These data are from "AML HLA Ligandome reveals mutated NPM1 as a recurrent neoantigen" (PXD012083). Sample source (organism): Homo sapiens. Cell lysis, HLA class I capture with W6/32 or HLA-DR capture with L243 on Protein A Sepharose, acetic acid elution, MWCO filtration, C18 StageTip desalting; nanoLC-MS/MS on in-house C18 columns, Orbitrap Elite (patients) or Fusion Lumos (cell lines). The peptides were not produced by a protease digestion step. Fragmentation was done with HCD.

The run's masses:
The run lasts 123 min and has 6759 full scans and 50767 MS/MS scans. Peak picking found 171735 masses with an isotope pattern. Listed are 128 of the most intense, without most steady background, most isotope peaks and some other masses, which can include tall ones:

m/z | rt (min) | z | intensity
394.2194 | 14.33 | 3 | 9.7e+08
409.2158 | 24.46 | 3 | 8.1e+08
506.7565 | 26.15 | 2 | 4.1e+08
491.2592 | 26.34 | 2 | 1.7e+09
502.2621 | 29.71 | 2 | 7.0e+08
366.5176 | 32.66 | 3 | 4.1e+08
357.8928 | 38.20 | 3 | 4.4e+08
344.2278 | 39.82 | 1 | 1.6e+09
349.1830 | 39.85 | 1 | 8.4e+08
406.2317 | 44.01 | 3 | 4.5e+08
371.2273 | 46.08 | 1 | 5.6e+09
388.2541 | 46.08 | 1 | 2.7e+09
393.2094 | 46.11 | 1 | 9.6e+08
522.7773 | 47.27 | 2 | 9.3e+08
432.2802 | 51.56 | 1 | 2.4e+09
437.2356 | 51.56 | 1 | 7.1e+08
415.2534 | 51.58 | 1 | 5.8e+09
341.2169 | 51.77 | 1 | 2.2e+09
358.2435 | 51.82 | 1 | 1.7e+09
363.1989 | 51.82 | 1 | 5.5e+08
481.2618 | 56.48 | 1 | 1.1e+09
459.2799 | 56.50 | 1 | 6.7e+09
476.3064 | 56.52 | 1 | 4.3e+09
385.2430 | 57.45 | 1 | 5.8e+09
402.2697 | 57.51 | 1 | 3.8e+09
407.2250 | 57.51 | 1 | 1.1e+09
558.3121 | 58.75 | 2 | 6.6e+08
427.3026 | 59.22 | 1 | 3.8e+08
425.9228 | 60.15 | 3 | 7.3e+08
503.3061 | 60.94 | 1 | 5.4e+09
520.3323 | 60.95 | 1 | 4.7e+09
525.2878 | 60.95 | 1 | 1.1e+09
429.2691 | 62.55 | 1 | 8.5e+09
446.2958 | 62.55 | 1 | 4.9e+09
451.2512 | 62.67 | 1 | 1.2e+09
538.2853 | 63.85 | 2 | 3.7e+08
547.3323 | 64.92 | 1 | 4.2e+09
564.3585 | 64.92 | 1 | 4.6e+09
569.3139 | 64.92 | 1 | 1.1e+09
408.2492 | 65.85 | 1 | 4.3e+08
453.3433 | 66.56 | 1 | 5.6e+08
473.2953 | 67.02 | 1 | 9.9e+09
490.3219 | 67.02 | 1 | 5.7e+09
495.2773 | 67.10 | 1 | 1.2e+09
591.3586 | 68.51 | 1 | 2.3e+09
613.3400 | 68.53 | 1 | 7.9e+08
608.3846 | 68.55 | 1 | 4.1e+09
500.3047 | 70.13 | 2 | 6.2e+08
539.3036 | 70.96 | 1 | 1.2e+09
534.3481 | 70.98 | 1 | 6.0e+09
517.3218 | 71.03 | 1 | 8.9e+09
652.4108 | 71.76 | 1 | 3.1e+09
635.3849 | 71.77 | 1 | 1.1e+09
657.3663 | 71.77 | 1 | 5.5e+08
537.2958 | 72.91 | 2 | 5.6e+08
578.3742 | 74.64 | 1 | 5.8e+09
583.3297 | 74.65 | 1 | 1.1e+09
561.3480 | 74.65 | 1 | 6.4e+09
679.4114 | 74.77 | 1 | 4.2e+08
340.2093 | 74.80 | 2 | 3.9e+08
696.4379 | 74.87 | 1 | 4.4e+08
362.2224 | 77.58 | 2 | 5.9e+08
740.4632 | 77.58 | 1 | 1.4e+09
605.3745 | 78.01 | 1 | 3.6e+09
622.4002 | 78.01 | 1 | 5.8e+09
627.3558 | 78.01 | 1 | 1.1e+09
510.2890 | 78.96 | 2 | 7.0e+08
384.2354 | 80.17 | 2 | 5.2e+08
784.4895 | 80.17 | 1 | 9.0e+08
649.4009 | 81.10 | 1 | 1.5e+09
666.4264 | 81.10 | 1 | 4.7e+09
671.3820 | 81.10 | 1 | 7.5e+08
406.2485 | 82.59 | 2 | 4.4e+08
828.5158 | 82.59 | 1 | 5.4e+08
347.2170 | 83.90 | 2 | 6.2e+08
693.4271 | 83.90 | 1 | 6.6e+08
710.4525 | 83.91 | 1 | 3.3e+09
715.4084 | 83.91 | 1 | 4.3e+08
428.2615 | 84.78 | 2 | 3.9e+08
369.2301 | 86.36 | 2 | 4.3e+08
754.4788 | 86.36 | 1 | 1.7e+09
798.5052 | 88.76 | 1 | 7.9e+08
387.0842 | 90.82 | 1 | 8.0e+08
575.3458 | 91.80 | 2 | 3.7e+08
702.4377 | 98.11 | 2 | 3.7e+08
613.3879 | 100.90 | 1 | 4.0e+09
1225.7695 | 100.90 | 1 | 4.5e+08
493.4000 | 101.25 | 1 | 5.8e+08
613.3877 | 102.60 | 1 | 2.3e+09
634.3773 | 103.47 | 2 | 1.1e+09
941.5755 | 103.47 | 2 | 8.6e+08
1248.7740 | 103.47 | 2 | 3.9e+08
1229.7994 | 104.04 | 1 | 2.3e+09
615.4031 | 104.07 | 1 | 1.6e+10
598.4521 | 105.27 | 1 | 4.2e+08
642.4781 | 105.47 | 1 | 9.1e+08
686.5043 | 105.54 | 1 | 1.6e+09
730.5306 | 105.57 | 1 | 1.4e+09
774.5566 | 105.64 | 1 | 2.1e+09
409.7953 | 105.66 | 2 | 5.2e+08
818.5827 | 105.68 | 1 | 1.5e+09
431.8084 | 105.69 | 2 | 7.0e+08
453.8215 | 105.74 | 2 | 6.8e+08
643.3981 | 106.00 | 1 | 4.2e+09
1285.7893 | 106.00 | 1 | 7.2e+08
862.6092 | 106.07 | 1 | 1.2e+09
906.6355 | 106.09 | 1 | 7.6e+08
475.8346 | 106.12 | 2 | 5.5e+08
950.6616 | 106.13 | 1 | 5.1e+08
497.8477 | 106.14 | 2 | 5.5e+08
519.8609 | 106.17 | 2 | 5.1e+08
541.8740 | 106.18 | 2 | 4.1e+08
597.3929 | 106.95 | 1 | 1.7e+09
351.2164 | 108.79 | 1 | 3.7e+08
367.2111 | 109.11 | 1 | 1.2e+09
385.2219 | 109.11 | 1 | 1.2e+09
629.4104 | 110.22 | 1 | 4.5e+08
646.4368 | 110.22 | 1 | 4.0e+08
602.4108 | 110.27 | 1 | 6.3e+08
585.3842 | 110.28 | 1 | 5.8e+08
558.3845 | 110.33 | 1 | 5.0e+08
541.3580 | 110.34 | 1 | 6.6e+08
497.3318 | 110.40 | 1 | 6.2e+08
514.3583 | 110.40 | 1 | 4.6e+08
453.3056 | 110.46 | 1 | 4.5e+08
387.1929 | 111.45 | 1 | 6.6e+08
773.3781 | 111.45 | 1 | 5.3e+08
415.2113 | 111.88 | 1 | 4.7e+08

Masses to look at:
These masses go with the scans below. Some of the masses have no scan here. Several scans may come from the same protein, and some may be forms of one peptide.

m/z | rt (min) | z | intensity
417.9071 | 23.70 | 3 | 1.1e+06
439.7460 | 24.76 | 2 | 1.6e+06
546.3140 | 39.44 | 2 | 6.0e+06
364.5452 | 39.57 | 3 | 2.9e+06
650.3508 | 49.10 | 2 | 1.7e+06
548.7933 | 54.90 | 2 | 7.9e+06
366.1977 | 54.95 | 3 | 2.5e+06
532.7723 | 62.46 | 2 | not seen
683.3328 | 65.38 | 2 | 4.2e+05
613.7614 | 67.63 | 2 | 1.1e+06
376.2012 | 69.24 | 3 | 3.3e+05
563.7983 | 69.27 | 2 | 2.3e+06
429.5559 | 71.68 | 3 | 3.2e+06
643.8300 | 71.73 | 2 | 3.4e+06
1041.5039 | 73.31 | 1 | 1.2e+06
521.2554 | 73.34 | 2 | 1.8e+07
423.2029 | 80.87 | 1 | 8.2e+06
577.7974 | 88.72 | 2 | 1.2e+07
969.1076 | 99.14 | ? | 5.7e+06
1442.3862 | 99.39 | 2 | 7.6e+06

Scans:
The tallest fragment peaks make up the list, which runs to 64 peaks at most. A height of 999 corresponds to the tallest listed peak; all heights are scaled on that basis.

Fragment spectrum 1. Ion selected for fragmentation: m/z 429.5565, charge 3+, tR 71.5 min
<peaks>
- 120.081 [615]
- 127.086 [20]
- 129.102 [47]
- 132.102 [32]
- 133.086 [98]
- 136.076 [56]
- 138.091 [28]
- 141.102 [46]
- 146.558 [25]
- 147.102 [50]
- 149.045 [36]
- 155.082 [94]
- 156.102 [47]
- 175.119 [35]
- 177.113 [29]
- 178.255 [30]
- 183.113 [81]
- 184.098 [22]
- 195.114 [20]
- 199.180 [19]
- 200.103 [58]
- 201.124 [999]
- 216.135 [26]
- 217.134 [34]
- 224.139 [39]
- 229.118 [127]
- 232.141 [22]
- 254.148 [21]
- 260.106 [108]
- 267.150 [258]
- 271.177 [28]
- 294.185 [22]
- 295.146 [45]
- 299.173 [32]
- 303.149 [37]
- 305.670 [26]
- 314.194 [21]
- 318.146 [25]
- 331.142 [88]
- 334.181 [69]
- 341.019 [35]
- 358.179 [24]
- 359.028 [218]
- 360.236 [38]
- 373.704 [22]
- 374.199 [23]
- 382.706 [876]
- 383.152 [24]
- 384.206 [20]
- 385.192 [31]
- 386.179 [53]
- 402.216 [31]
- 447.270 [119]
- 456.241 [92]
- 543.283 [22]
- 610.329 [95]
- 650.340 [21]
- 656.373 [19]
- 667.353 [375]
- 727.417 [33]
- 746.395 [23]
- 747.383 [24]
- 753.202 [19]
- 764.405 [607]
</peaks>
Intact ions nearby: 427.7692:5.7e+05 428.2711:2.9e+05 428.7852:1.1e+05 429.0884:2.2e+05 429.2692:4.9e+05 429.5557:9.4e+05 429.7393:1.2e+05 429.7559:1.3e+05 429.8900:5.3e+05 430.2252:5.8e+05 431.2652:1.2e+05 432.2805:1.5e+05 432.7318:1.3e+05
Peptide: DLFFPGYSKGR
Chance of being right: 99%
Protein: E3 ubiquitin-protein ligase UHRF2 (UHRF2, Q96PU4)
Assignments:
F immonium	120.081
int(PG-CO)	127.086
Y immonium	136.076
int(PG)	155.082
y1	175.119
a2	201.124
int(SK)	216.135
y4^2+	224.139
b2	229.118
y2	232.141
int(FF-CO)	267.150
int(FF)	295.146
y5^2+	305.670
int(PGY)	318.146
y6^2+	334.181
b3-H2O	358.179
y3	360.236
y7-H2O^2+	373.704
y7^2+	382.706
y4	447.270
y8^2+	456.241
y5	610.329
y6	667.353
y7-H2O	746.395
y7-NH3	747.383
y7	764.405

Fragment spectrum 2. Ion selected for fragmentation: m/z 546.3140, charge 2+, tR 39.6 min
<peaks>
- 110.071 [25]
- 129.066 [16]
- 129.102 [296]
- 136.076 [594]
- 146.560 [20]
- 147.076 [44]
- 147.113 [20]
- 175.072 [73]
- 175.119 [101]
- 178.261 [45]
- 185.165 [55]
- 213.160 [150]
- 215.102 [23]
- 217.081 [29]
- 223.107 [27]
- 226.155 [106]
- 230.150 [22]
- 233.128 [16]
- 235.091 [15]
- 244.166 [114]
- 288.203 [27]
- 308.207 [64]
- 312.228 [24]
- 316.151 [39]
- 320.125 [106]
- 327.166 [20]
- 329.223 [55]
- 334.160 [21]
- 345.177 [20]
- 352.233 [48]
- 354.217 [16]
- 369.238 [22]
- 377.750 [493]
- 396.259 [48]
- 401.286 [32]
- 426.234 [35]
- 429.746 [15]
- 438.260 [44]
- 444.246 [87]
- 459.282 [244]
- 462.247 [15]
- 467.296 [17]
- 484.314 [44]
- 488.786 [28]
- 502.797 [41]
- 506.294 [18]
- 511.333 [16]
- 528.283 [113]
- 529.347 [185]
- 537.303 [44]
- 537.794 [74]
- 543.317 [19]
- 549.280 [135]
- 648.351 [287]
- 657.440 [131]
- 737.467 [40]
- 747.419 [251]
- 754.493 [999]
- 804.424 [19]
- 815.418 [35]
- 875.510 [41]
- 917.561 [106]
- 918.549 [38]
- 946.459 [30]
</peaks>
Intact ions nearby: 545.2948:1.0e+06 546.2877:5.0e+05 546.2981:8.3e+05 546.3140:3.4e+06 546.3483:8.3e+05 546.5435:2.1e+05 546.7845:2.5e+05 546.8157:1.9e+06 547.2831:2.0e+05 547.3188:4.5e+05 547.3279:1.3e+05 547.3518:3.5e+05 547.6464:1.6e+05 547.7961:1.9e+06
Peptide: SSYPKQILR
Chance of being right: 99%
Protein: Protein ELYS (AHCTF1, Q8WYP5)
Assignments:
Y immonium	136.076
a2	147.076
b2	175.072
y1	175.119
int(PK)	226.155
y2	288.203
b3-H2O	320.125
y5^2+	329.223
y6-NH3^2+	369.238
y6^2+	377.750
y3	401.286
y7^2+	459.282
int(PKQI)	467.296
y8^2+	502.797
y4-H2O	511.333
y4	529.347
precursor-H2O^2+	537.303
y5	657.440
y6-NH3	737.467
y6	754.493
b7	804.424
y7	917.561
Probably co-isolated: DTKVVSMVGR, charge 2, m/z 546.30; its peaks: b2 217.081, b3 345.177, b4 444.246, y4 462.247, b5 543.317, y5 549.280, y6 648.351, y7 747.419, y8 875.510

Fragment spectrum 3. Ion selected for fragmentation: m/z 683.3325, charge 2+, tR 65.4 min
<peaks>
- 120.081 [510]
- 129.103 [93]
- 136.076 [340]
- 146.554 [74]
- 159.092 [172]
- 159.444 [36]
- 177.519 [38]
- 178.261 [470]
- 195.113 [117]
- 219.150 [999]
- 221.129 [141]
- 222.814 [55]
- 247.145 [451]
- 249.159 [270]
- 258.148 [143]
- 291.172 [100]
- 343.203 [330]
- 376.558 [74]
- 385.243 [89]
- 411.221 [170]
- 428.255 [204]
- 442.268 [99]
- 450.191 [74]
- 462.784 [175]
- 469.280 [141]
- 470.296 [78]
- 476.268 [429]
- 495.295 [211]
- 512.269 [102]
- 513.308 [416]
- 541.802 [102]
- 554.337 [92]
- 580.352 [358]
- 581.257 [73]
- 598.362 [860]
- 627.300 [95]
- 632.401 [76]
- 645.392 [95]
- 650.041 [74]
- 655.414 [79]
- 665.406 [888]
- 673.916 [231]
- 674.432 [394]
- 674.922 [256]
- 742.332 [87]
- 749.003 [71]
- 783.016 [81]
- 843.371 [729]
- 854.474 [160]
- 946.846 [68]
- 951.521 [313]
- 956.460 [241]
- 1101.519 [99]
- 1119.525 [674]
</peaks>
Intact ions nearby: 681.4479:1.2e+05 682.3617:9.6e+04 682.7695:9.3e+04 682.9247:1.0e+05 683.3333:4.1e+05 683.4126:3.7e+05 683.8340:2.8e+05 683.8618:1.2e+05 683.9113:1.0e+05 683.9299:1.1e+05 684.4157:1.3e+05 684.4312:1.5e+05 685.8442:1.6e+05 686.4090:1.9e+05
Peptide: FVYITDDTYTK
Chance of being right: 99%
Protein: Cyclin-A2 (CCNA2, P20248) (or a close relative)
Assignments:
F immonium	120.081
y1-H2O	129.103
Y immonium	136.076
a2	219.150
b2	247.145
y3	411.221
y4	512.269
y5	627.300
y6	742.332
y7	843.371
y8	956.460
y9-H2O	1101.519
y9	1119.525

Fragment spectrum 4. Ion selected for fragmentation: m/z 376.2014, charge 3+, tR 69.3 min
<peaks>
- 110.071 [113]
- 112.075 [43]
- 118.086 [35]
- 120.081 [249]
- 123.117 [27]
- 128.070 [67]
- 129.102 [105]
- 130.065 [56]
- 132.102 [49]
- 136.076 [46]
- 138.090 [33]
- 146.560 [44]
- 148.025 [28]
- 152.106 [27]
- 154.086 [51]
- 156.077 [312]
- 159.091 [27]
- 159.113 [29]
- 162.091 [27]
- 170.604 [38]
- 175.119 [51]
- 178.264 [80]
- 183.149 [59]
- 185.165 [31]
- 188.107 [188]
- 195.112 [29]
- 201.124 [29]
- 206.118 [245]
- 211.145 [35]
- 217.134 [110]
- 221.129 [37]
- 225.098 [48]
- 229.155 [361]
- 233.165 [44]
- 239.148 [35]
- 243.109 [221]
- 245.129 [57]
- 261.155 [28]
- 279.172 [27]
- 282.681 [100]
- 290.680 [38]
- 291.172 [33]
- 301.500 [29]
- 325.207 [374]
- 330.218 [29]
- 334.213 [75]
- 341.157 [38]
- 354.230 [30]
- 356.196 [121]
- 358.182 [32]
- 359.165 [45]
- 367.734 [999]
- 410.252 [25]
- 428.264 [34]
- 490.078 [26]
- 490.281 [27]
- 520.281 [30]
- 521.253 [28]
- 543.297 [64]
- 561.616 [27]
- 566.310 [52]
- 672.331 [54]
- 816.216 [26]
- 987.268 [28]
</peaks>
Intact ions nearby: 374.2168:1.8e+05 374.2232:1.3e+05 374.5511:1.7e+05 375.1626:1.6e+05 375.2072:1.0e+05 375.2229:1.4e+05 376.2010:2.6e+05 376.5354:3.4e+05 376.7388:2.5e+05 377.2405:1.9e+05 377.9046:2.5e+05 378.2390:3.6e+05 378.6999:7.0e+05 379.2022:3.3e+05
Peptide: KLWDEVLSH
Chance of being right: 99%
Protein: E3 ubiquitin-protein ligase UHRF2 (UHRF2, Q96PU4)
Assignments:
H immonium	110.071
y1	156.077
W immonium	159.091
y2-H2O	225.098
y2	243.109
y6-H2O^2+	341.157
y3	356.196
b3-H2O	410.252
b3	428.264
b4	543.297
b5	672.331

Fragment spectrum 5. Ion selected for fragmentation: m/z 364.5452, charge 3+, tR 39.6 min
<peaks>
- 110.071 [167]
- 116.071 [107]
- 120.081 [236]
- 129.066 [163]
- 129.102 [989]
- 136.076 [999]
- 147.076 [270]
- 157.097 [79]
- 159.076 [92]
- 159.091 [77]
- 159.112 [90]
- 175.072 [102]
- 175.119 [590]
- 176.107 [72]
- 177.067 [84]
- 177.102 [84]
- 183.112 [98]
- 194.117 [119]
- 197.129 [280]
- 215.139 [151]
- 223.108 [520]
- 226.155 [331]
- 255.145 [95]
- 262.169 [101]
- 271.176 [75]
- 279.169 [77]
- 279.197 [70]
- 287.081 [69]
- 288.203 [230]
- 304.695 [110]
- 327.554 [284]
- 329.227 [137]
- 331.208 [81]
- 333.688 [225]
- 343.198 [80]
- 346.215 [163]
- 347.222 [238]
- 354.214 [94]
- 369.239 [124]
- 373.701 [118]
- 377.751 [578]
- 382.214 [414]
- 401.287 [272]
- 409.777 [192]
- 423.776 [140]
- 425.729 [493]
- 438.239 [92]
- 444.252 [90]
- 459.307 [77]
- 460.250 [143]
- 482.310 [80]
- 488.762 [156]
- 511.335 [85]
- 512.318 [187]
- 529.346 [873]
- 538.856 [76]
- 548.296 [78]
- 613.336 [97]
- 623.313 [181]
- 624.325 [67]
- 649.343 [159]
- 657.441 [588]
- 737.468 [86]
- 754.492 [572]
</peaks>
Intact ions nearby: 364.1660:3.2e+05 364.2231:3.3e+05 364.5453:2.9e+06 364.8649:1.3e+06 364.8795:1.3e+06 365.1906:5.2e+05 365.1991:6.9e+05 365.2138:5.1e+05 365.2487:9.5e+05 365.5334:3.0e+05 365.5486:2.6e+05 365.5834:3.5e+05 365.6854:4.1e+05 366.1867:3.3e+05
The same neutral mass as scan 2, at another charge and at about the same time. The peaks in common include that scan's y1, y2, y3, y4, y5, y5^2+, y6 and y6^2+.
Peptide: SSYPKQILR
Chance of being right: 99%
Protein: Protein ELYS (AHCTF1, Q8WYP5)
Assignments:
Y immonium	136.076
a2	147.076
b2	175.072
y1	175.119
int(PK)	226.155
y2-NH3	271.176
y2	288.203
y5^2+	329.227
int(PKQ)	354.214
y6-NH3^2+	369.239
y6^2+	377.751
y3	401.287
y4-H2O	511.335
y4-NH3	512.318
y4	529.346
y5	657.441
y6-NH3	737.468
y6	754.492

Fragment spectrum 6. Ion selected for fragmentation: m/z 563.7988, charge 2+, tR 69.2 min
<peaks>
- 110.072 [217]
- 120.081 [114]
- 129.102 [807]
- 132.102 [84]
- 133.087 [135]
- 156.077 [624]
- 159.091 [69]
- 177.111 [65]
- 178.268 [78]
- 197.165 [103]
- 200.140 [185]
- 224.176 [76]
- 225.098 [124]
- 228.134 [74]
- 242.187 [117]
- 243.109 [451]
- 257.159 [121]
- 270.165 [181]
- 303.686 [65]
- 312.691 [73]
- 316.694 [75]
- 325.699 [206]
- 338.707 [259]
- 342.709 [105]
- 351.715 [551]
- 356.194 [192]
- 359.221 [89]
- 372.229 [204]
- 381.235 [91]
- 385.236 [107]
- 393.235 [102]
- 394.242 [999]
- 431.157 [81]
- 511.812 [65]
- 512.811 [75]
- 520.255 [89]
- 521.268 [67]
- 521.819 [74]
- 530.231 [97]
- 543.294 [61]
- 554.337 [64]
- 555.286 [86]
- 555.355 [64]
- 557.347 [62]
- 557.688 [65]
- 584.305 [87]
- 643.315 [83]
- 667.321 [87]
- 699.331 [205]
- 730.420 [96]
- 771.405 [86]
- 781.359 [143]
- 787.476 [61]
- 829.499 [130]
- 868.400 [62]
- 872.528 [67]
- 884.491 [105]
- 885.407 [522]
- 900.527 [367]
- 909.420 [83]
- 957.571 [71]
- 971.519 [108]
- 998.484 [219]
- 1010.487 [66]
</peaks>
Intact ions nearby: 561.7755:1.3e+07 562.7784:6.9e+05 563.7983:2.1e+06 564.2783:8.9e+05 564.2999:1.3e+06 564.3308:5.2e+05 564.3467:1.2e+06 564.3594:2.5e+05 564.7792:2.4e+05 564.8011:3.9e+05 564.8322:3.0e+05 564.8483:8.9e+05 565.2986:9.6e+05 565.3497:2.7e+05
Same neutral mass as scan 4, at another charge and at about the same time. Recurring here: scan 4's b4, y1, y2 and y3.
Peptide: KLWDEVLSH
Chance of being right: 99%
Protein: E3 ubiquitin-protein ligase UHRF2 (UHRF2, Q96PU4)
Assignments:
H immonium	110.072
y1	156.077
W immonium	159.091
b2-H2O	224.176
y2-H2O	225.098
y4^2+	228.134
b2	242.187
y2	243.109
y3	356.194
int(WDE)	431.157
b4	543.294
precursor-NH3^2+	555.286
y5	584.305
y6	699.331
b6	771.405
b7	884.491
y7	885.407
b8	971.519
y8	998.484

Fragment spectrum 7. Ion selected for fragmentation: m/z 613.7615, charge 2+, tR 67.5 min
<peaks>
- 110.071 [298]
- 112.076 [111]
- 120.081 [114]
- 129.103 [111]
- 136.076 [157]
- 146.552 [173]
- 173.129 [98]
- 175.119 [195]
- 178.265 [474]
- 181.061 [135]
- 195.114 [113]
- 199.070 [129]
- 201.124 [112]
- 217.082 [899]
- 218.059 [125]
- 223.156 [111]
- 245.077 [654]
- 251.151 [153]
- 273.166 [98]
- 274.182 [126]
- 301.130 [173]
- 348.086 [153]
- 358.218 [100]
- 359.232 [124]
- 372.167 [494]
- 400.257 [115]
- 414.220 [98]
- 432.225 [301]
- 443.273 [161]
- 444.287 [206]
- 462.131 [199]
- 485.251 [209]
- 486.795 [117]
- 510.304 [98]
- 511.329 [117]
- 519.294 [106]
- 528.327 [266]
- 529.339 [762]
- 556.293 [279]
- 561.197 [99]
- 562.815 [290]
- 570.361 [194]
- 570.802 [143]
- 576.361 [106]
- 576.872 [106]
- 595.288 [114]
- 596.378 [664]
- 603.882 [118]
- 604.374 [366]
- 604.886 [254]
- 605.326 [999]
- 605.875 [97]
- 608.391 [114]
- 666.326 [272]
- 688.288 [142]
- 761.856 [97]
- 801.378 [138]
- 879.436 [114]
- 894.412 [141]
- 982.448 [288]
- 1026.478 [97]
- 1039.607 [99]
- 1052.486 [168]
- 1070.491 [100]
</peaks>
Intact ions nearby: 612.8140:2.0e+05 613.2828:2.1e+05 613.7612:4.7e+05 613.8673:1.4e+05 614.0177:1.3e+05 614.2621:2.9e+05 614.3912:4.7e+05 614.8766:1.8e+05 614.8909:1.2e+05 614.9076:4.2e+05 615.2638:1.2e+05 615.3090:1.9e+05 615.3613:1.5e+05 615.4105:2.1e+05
Peptide: DECNVAYHIY
Chance of being right: 99%
Protein: E3 ubiquitin-protein ligase UHRF2 (UHRF2, Q96PU4)
Assignments:
H immonium	110.071
Y immonium	136.076
a2	217.082
b2	245.077
b3	348.086
int(AYH)	372.167
y3	432.225
b4	462.131
int(AYHI)	485.251
b5	561.197
y4	595.288
y5	666.326
y7	879.436
y8	982.448

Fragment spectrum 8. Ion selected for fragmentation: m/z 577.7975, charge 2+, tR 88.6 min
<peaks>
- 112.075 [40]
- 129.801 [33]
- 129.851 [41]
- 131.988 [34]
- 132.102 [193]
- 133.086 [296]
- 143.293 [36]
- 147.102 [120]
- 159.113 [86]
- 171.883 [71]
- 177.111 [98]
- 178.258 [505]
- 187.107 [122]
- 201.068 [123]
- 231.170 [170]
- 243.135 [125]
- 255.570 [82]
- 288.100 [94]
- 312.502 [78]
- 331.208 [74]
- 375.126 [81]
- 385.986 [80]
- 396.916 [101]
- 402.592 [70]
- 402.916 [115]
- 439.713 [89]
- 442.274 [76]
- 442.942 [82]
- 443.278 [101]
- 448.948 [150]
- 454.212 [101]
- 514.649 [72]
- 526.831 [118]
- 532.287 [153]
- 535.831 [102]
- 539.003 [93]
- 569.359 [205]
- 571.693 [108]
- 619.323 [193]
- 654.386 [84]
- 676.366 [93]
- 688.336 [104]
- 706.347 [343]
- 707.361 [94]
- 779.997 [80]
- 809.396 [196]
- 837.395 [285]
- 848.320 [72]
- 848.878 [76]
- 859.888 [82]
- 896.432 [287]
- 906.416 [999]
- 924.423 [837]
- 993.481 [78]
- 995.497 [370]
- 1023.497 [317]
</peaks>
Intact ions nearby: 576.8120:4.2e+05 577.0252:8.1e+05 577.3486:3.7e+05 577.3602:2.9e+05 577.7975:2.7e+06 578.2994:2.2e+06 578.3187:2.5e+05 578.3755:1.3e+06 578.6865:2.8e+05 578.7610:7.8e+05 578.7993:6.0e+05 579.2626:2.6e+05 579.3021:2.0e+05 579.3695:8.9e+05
Peptide: DRFLSSMSVL
Chance of being right: 99%
Protein: Cyclin-A2 (CCNA2, P20248)
Assignments:
y1	132.102
int(SV-CO)	159.113
int(SV)	187.107
y2	231.170
b4	532.287
b5	619.323
b6-H2O	688.336
b6	706.347
a7	809.396
b7	837.395
a8	896.432
b8-H2O	906.416
b8	924.423
a9	995.497
b9	1023.497

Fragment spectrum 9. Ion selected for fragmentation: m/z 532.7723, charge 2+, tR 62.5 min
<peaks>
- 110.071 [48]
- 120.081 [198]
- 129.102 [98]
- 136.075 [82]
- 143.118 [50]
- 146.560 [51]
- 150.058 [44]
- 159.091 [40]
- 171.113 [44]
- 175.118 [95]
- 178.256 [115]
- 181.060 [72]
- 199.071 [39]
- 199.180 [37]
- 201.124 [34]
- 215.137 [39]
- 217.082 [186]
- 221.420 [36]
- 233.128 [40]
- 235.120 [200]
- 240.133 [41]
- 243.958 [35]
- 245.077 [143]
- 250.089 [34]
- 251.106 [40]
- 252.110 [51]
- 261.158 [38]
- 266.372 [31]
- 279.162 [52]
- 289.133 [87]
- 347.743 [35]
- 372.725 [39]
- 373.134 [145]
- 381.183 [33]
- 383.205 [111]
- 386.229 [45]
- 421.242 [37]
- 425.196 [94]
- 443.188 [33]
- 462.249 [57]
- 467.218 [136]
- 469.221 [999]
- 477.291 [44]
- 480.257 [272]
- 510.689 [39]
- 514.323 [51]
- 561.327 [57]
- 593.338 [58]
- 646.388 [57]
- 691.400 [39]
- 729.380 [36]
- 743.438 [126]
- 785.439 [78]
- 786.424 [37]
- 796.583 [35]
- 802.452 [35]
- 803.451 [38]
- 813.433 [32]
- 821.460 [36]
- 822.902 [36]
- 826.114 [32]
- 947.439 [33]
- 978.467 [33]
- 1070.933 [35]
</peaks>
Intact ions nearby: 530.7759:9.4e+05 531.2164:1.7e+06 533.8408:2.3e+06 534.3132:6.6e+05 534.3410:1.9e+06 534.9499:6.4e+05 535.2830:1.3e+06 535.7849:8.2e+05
Peptide: EDQVIYAAR
Chance of being right: 80%
Protein: Exonuclease 3'-5' domain-containing protein 2 (EXD2, Q9NVH0), if the peptide is right
Assignments:
Y immonium	136.075
y1	175.118
a2	217.082
b2	245.077
b3	373.134
y4	480.257
y5	593.338

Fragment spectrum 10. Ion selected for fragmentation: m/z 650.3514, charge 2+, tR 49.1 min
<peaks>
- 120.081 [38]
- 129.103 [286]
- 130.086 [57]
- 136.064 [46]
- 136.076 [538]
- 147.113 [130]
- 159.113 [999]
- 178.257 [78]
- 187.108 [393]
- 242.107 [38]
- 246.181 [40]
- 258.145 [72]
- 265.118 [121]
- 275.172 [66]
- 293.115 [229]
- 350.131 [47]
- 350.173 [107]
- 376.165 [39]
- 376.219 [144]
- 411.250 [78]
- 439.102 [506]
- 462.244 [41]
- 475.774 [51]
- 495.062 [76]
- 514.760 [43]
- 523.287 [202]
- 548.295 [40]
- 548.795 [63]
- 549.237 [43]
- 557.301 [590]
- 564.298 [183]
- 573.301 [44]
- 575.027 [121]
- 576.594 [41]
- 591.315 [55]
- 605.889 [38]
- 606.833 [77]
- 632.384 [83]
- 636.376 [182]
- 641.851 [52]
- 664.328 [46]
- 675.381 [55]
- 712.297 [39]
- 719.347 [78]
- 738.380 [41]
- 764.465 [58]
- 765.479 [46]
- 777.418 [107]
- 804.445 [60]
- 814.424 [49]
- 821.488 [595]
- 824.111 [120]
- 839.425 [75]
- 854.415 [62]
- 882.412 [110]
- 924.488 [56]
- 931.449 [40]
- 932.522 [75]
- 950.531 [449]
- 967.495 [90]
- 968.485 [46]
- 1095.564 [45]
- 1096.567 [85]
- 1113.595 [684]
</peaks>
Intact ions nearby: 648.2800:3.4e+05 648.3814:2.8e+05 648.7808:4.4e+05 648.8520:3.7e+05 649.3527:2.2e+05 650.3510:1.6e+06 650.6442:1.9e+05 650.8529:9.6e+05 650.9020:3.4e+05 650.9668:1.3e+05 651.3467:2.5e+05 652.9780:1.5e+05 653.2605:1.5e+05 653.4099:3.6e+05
Peptide: SVYEGKIFTQK
Chance of being right: 99%
Protein: Protein ELYS (AHCTF1, Q8WYP5)
Assignments:
F immonium	120.081
y1-H2O	129.103
y1-NH3	130.086
Y immonium	136.076
y1	147.113
a2	159.113
b2	187.108
y2-NH3	258.145
int(YE-CO)	265.118
y2	275.172
int(YE)	293.115
b3	350.173
y3	376.219
y7^2+	411.250
y8^2+	475.774
y4	523.287
y9-H2O^2+	548.295
y9-NH3^2+	548.795
y9^2+	557.301
y10^2+	606.833
y5	636.376
b6	664.328
y6	764.465
b7	777.418
y7	821.488
b8	924.488
y8-H2O	932.522
y8	950.531
y9-NH3	1096.567
y9	1113.595

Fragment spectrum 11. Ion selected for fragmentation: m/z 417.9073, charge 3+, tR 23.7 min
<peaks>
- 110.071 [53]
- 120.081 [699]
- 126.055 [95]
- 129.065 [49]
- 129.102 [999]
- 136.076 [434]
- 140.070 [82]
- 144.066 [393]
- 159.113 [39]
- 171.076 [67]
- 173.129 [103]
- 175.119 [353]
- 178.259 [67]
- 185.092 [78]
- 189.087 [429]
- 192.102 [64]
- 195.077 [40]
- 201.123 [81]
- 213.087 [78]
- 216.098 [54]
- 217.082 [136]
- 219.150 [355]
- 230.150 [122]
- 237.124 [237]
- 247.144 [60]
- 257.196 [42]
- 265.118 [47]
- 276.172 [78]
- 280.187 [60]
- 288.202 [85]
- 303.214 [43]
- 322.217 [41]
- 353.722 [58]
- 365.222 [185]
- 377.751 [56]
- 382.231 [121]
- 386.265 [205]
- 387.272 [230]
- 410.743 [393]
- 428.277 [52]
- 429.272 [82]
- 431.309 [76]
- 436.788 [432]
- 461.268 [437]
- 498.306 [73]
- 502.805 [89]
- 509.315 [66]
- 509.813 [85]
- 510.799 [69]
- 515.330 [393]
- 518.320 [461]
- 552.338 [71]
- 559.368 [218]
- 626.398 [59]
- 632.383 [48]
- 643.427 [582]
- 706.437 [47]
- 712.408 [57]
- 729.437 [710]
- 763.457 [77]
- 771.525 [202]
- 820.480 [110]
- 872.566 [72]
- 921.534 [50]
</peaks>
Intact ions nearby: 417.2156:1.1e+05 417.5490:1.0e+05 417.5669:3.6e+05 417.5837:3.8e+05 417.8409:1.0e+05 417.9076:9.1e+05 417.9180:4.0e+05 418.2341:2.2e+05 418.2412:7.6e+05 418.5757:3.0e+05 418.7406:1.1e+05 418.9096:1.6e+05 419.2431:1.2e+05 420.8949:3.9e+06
Peptide: DTYTKKQVLR
Chance of being right: 99%
Protein: Cyclin-A2 (CCNA2, P20248)
Assignments:
Y immonium	136.076
y1	175.119
a2	189.087
b2	217.082
y2	288.202
y5^2+	322.217
y6-NH3^2+	377.751
y6^2+	386.265
y3	387.272
y7-NH3^2+	428.277
y7^2+	436.788
y4-NH3	498.306
y8-H2O^2+	509.315
y4	515.330
y8^2+	518.320
y5-NH3	626.398
y5	643.427
y6	771.525
y7	872.566
Probably co-isolated: ETVTGGFGAKKR, charge 3, m/z 417.57; its peaks: y2 303.214, y3 431.309, y5 559.368, y6 706.437, y7 763.457, y8 820.480, y9 921.534

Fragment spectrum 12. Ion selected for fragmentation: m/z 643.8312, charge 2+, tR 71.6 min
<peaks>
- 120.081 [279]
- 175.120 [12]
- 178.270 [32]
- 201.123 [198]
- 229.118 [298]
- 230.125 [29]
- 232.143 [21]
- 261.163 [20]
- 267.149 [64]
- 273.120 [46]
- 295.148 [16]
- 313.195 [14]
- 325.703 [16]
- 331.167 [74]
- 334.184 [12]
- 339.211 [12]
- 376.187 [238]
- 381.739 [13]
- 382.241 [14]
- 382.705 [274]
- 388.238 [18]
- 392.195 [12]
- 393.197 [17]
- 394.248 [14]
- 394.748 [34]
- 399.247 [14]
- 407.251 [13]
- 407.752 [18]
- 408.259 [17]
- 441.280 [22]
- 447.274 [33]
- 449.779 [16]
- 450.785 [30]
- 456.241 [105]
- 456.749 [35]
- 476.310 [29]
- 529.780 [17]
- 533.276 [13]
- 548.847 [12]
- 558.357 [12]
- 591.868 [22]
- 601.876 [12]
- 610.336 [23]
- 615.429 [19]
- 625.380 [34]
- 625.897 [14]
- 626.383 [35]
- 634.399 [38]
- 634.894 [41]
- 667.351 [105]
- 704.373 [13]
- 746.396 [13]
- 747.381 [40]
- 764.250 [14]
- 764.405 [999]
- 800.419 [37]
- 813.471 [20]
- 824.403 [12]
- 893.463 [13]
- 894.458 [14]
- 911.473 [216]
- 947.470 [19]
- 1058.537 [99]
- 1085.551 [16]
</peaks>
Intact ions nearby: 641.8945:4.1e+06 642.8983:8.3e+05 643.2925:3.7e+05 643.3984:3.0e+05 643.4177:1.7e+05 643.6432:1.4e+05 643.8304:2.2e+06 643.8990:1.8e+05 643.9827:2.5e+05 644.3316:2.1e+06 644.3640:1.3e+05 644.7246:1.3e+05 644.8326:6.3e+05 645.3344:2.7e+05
The same neutral mass as scan 1, at another charge and at about the same time. Recurring here: scan 1's y2, y4, y5, y6, y6^2+, y7, y7^2+ and y8^2+.
Peptide: DLFFPGYSKGR
Chance of being right: 99%
Protein: E3 ubiquitin-protein ligase UHRF2 (UHRF2, Q96PU4)
Assignments:
F immonium	120.081
y1	175.120
a2	201.123
b2	229.118
y2	232.143
y6^2+	334.184
b3	376.187
y7^2+	382.705
int(FFP)	392.195
y4	447.274
y8^2+	456.241
y9^2+	529.780
int(PGYSK)	533.276
y5	610.336
y6	667.351
y7-H2O	746.396
y7-NH3	747.381
y7	764.405
y8-H2O	893.463
y8-NH3	894.458
y8	911.473
y9	1058.537

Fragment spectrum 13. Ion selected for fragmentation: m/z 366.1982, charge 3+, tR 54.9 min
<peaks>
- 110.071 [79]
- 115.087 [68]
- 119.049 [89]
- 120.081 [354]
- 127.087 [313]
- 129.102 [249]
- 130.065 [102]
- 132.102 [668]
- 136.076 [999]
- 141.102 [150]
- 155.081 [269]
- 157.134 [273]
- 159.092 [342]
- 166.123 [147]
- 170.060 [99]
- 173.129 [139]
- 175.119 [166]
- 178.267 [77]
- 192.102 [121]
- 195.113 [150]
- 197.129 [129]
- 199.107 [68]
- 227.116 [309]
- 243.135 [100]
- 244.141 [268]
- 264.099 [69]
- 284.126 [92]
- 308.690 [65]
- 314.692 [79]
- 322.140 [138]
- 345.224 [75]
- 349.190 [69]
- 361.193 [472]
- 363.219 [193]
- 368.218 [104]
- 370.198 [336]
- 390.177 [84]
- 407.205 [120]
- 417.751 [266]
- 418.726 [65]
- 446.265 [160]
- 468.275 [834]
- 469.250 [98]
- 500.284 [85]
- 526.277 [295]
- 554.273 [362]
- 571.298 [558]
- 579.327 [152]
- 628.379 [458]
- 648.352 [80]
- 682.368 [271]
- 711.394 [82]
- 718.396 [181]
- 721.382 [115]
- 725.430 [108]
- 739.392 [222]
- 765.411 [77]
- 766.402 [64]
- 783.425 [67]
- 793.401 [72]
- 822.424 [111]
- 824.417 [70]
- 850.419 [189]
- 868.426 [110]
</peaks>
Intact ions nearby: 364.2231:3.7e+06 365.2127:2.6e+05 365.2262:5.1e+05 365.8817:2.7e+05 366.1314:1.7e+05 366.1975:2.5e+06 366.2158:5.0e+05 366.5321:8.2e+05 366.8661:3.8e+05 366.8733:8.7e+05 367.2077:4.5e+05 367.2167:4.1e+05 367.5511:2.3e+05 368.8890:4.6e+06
Peptide: SRYFKGPEL
Chance of being right: 99%
Protein: Casein kinase II subunit alpha (CSNK2A1, P68400) (or a close relative)
Assignments:
F immonium	120.081
y1	132.102
Y immonium	136.076
b2-NH3	227.116
y2-H2O	243.135
b2	244.141
int(GPE)	284.126
b6-H2O^2+	361.193
b6^2+	370.198
b3-NH3	390.177
b3	407.205
b7^2+	418.726
a4	526.277
b4	554.273
b5	682.368
a6	711.394
b6-H2O	721.382
b6	739.392

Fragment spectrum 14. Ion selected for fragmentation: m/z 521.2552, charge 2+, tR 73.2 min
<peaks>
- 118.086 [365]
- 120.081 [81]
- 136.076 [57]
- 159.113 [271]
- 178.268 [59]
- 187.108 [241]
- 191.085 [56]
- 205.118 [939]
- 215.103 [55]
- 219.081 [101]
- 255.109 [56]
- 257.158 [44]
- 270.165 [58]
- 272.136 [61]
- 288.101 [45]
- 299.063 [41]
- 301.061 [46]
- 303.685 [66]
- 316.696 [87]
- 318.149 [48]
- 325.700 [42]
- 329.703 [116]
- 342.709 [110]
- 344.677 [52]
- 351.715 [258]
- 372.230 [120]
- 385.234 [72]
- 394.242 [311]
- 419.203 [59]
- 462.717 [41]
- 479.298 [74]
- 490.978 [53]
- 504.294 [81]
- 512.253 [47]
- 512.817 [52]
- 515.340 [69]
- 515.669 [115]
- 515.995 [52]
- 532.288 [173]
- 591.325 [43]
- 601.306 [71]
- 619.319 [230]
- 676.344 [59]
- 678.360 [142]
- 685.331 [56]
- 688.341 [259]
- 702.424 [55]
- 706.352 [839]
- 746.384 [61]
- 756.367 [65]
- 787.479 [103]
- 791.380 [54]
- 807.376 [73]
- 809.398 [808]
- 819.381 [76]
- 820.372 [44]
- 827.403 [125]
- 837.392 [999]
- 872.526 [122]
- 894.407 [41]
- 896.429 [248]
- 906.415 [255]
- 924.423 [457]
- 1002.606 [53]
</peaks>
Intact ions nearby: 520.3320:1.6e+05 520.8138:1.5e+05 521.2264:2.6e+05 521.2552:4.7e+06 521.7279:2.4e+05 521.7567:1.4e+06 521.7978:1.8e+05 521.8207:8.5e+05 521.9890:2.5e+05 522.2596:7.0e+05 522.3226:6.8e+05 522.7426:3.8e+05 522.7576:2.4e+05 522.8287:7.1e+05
Relative to scan 8, this peptide measures about 113.08 Da lighter. Shared peaks include that scan's b4, b5, b6, b7 and b8. Moved by the same mass: that scan's y2 to 118.086 (y1 here).
Peptide: DRFLSSMSV
Chance of being right: 99%
Protein: Cyclin-A2 (CCNA2, P20248)
Assignments:
y1	118.086
F immonium	120.081
y2-H2O	187.108
int(SM-CO)	191.085
y2	205.118
int(SM)	219.081
b2-NH3	255.109
b2	272.136
y3-H2O	318.149
b6-H2O^2+	344.677
b3	419.203
b8^2+	462.717
a4	504.294
precursor-H2O^2+	512.253
b4	532.288
a5	591.325
b5-H2O	601.306
b5	619.319
a6	678.360
b6-H2O	688.341
b6	706.352
a7	809.398
b7-H2O	819.381
b7-NH3	820.372
b7	837.392
a8	896.429
b8-H2O	906.415
b8	924.423

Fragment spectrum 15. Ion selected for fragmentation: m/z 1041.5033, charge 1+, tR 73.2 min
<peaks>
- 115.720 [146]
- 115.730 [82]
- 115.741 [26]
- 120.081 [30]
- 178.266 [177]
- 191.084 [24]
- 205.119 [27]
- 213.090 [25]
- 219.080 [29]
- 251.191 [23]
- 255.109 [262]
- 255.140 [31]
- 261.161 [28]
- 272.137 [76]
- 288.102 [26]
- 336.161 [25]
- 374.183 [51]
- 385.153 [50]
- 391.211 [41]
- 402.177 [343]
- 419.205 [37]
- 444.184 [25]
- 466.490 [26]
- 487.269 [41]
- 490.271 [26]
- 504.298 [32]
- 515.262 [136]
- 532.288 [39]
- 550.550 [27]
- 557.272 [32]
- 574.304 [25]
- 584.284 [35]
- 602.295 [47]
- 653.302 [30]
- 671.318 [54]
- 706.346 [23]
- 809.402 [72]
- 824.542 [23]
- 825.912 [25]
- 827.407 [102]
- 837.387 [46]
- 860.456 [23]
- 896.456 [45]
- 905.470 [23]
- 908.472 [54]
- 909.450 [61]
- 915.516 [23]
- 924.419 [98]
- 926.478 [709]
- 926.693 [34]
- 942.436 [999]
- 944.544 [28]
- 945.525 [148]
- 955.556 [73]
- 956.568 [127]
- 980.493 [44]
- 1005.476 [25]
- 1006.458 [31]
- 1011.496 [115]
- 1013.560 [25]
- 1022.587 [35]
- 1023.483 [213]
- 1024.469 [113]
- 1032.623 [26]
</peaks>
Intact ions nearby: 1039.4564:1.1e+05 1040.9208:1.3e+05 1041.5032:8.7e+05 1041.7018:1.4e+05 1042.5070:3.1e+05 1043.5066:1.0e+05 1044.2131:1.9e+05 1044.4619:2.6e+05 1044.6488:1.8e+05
Same neutral mass as scan 14, at another charge and at about the same time. The peaks in common include that scan's b2, b3, b4, b6, b7, b8 and y2.
Peptide: DRFLSSMSV
Chance of being right: 99%
Protein: Cyclin-A2 (CCNA2, P20248)
Assignments:
F immonium	120.081
y2	205.119
b2	272.137
y3	336.161
a3	391.211
b3	419.205
b4-NH3	515.262
b4	532.288
b5-NH3	602.295
b6	706.346
a7	809.402
b7	837.387
y8-H2O	908.472
y8-NH3	909.450
b8	924.419
y8	926.478
precursor-H2O	1023.483
precursor-NH3	1024.469

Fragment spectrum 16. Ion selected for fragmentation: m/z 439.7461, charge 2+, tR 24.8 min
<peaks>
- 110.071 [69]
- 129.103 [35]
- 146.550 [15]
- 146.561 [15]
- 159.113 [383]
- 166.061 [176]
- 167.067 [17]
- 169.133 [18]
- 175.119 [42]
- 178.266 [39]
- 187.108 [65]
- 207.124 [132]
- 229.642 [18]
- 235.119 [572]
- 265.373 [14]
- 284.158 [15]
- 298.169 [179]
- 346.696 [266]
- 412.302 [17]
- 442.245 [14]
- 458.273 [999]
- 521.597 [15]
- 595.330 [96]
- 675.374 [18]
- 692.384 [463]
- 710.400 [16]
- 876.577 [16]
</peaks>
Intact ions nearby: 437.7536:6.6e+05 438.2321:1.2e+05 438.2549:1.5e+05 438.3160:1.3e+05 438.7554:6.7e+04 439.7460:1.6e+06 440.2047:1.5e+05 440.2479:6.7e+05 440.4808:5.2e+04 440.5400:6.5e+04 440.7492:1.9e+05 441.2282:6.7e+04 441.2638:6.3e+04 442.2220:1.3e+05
Peptide: SVPHPVSR
Chance of being right: 98%
Protein: Aurora kinase A (AURKA, O14965)
Assignments:
H immonium	110.071
a2	159.113
y1	175.119
b2	187.108
int(PH-CO)	207.124
y4^2+	229.642
int(PH)	235.119
b3	284.158
y5^2+	298.169
y6^2+	346.696
y4	458.273
y5	595.330
y6	692.384

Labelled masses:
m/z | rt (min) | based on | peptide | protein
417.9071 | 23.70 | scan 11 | DTYTKKQVLR | CCNA2
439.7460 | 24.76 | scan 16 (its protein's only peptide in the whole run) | SVPHPVSR | AURKA (rests on one peptide)
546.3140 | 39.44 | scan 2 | SSYPKQILR | AHCTF1
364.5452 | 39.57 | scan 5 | SSYPKQILR | AHCTF1
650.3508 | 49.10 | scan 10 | SVYEGKIFTQK | AHCTF1
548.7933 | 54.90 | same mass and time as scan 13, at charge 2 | SRYFKGPEL | CSNK2A1 (or a close relative)
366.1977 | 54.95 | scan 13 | SRYFKGPEL | CSNK2A1 (or a close relative)
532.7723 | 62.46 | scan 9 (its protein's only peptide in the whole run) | EDQVIYAAR (uncertain) | EXD2, if the peptide is right (rests on one peptide)
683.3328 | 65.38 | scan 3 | FVYITDDTYTK | CCNA2 (or a close relative)
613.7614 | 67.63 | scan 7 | DECNVAYHIY | UHRF2
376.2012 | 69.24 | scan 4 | KLWDEVLSH | UHRF2
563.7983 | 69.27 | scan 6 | KLWDEVLSH | UHRF2
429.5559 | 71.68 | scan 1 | DLFFPGYSKGR | UHRF2
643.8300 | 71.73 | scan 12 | DLFFPGYSKGR | UHRF2
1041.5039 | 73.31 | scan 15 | DRFLSSMSV | CCNA2
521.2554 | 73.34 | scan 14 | DRFLSSMSV | CCNA2
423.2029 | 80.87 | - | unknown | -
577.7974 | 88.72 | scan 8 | DRFLSSMSVL | CCNA2
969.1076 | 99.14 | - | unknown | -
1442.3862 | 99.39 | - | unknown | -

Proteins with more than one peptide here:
- Scans 1, 4, 6, 7 and 12: 3 peptides of E3 ubiquitin-protein ligase UHRF2 (UHRF2, Q96PU4). These scans cover residues 363-372, 708-716 and 792-802 of its 802 residues.
- Scans 2, 5 and 10: 2 peptides of Protein ELYS (AHCTF1, Q8WYP5). These scans cover residues 1415-1425 and 2254-2262 of its 2266 residues.
- Scans 3, 8, 11, 14 and 15: 4 peptides of Cyclin-A2 (CCNA2, P20248). These scans cover residues 240-249 and 278-293 of its 432 residues. 1 of the peptides could also come from a close relative.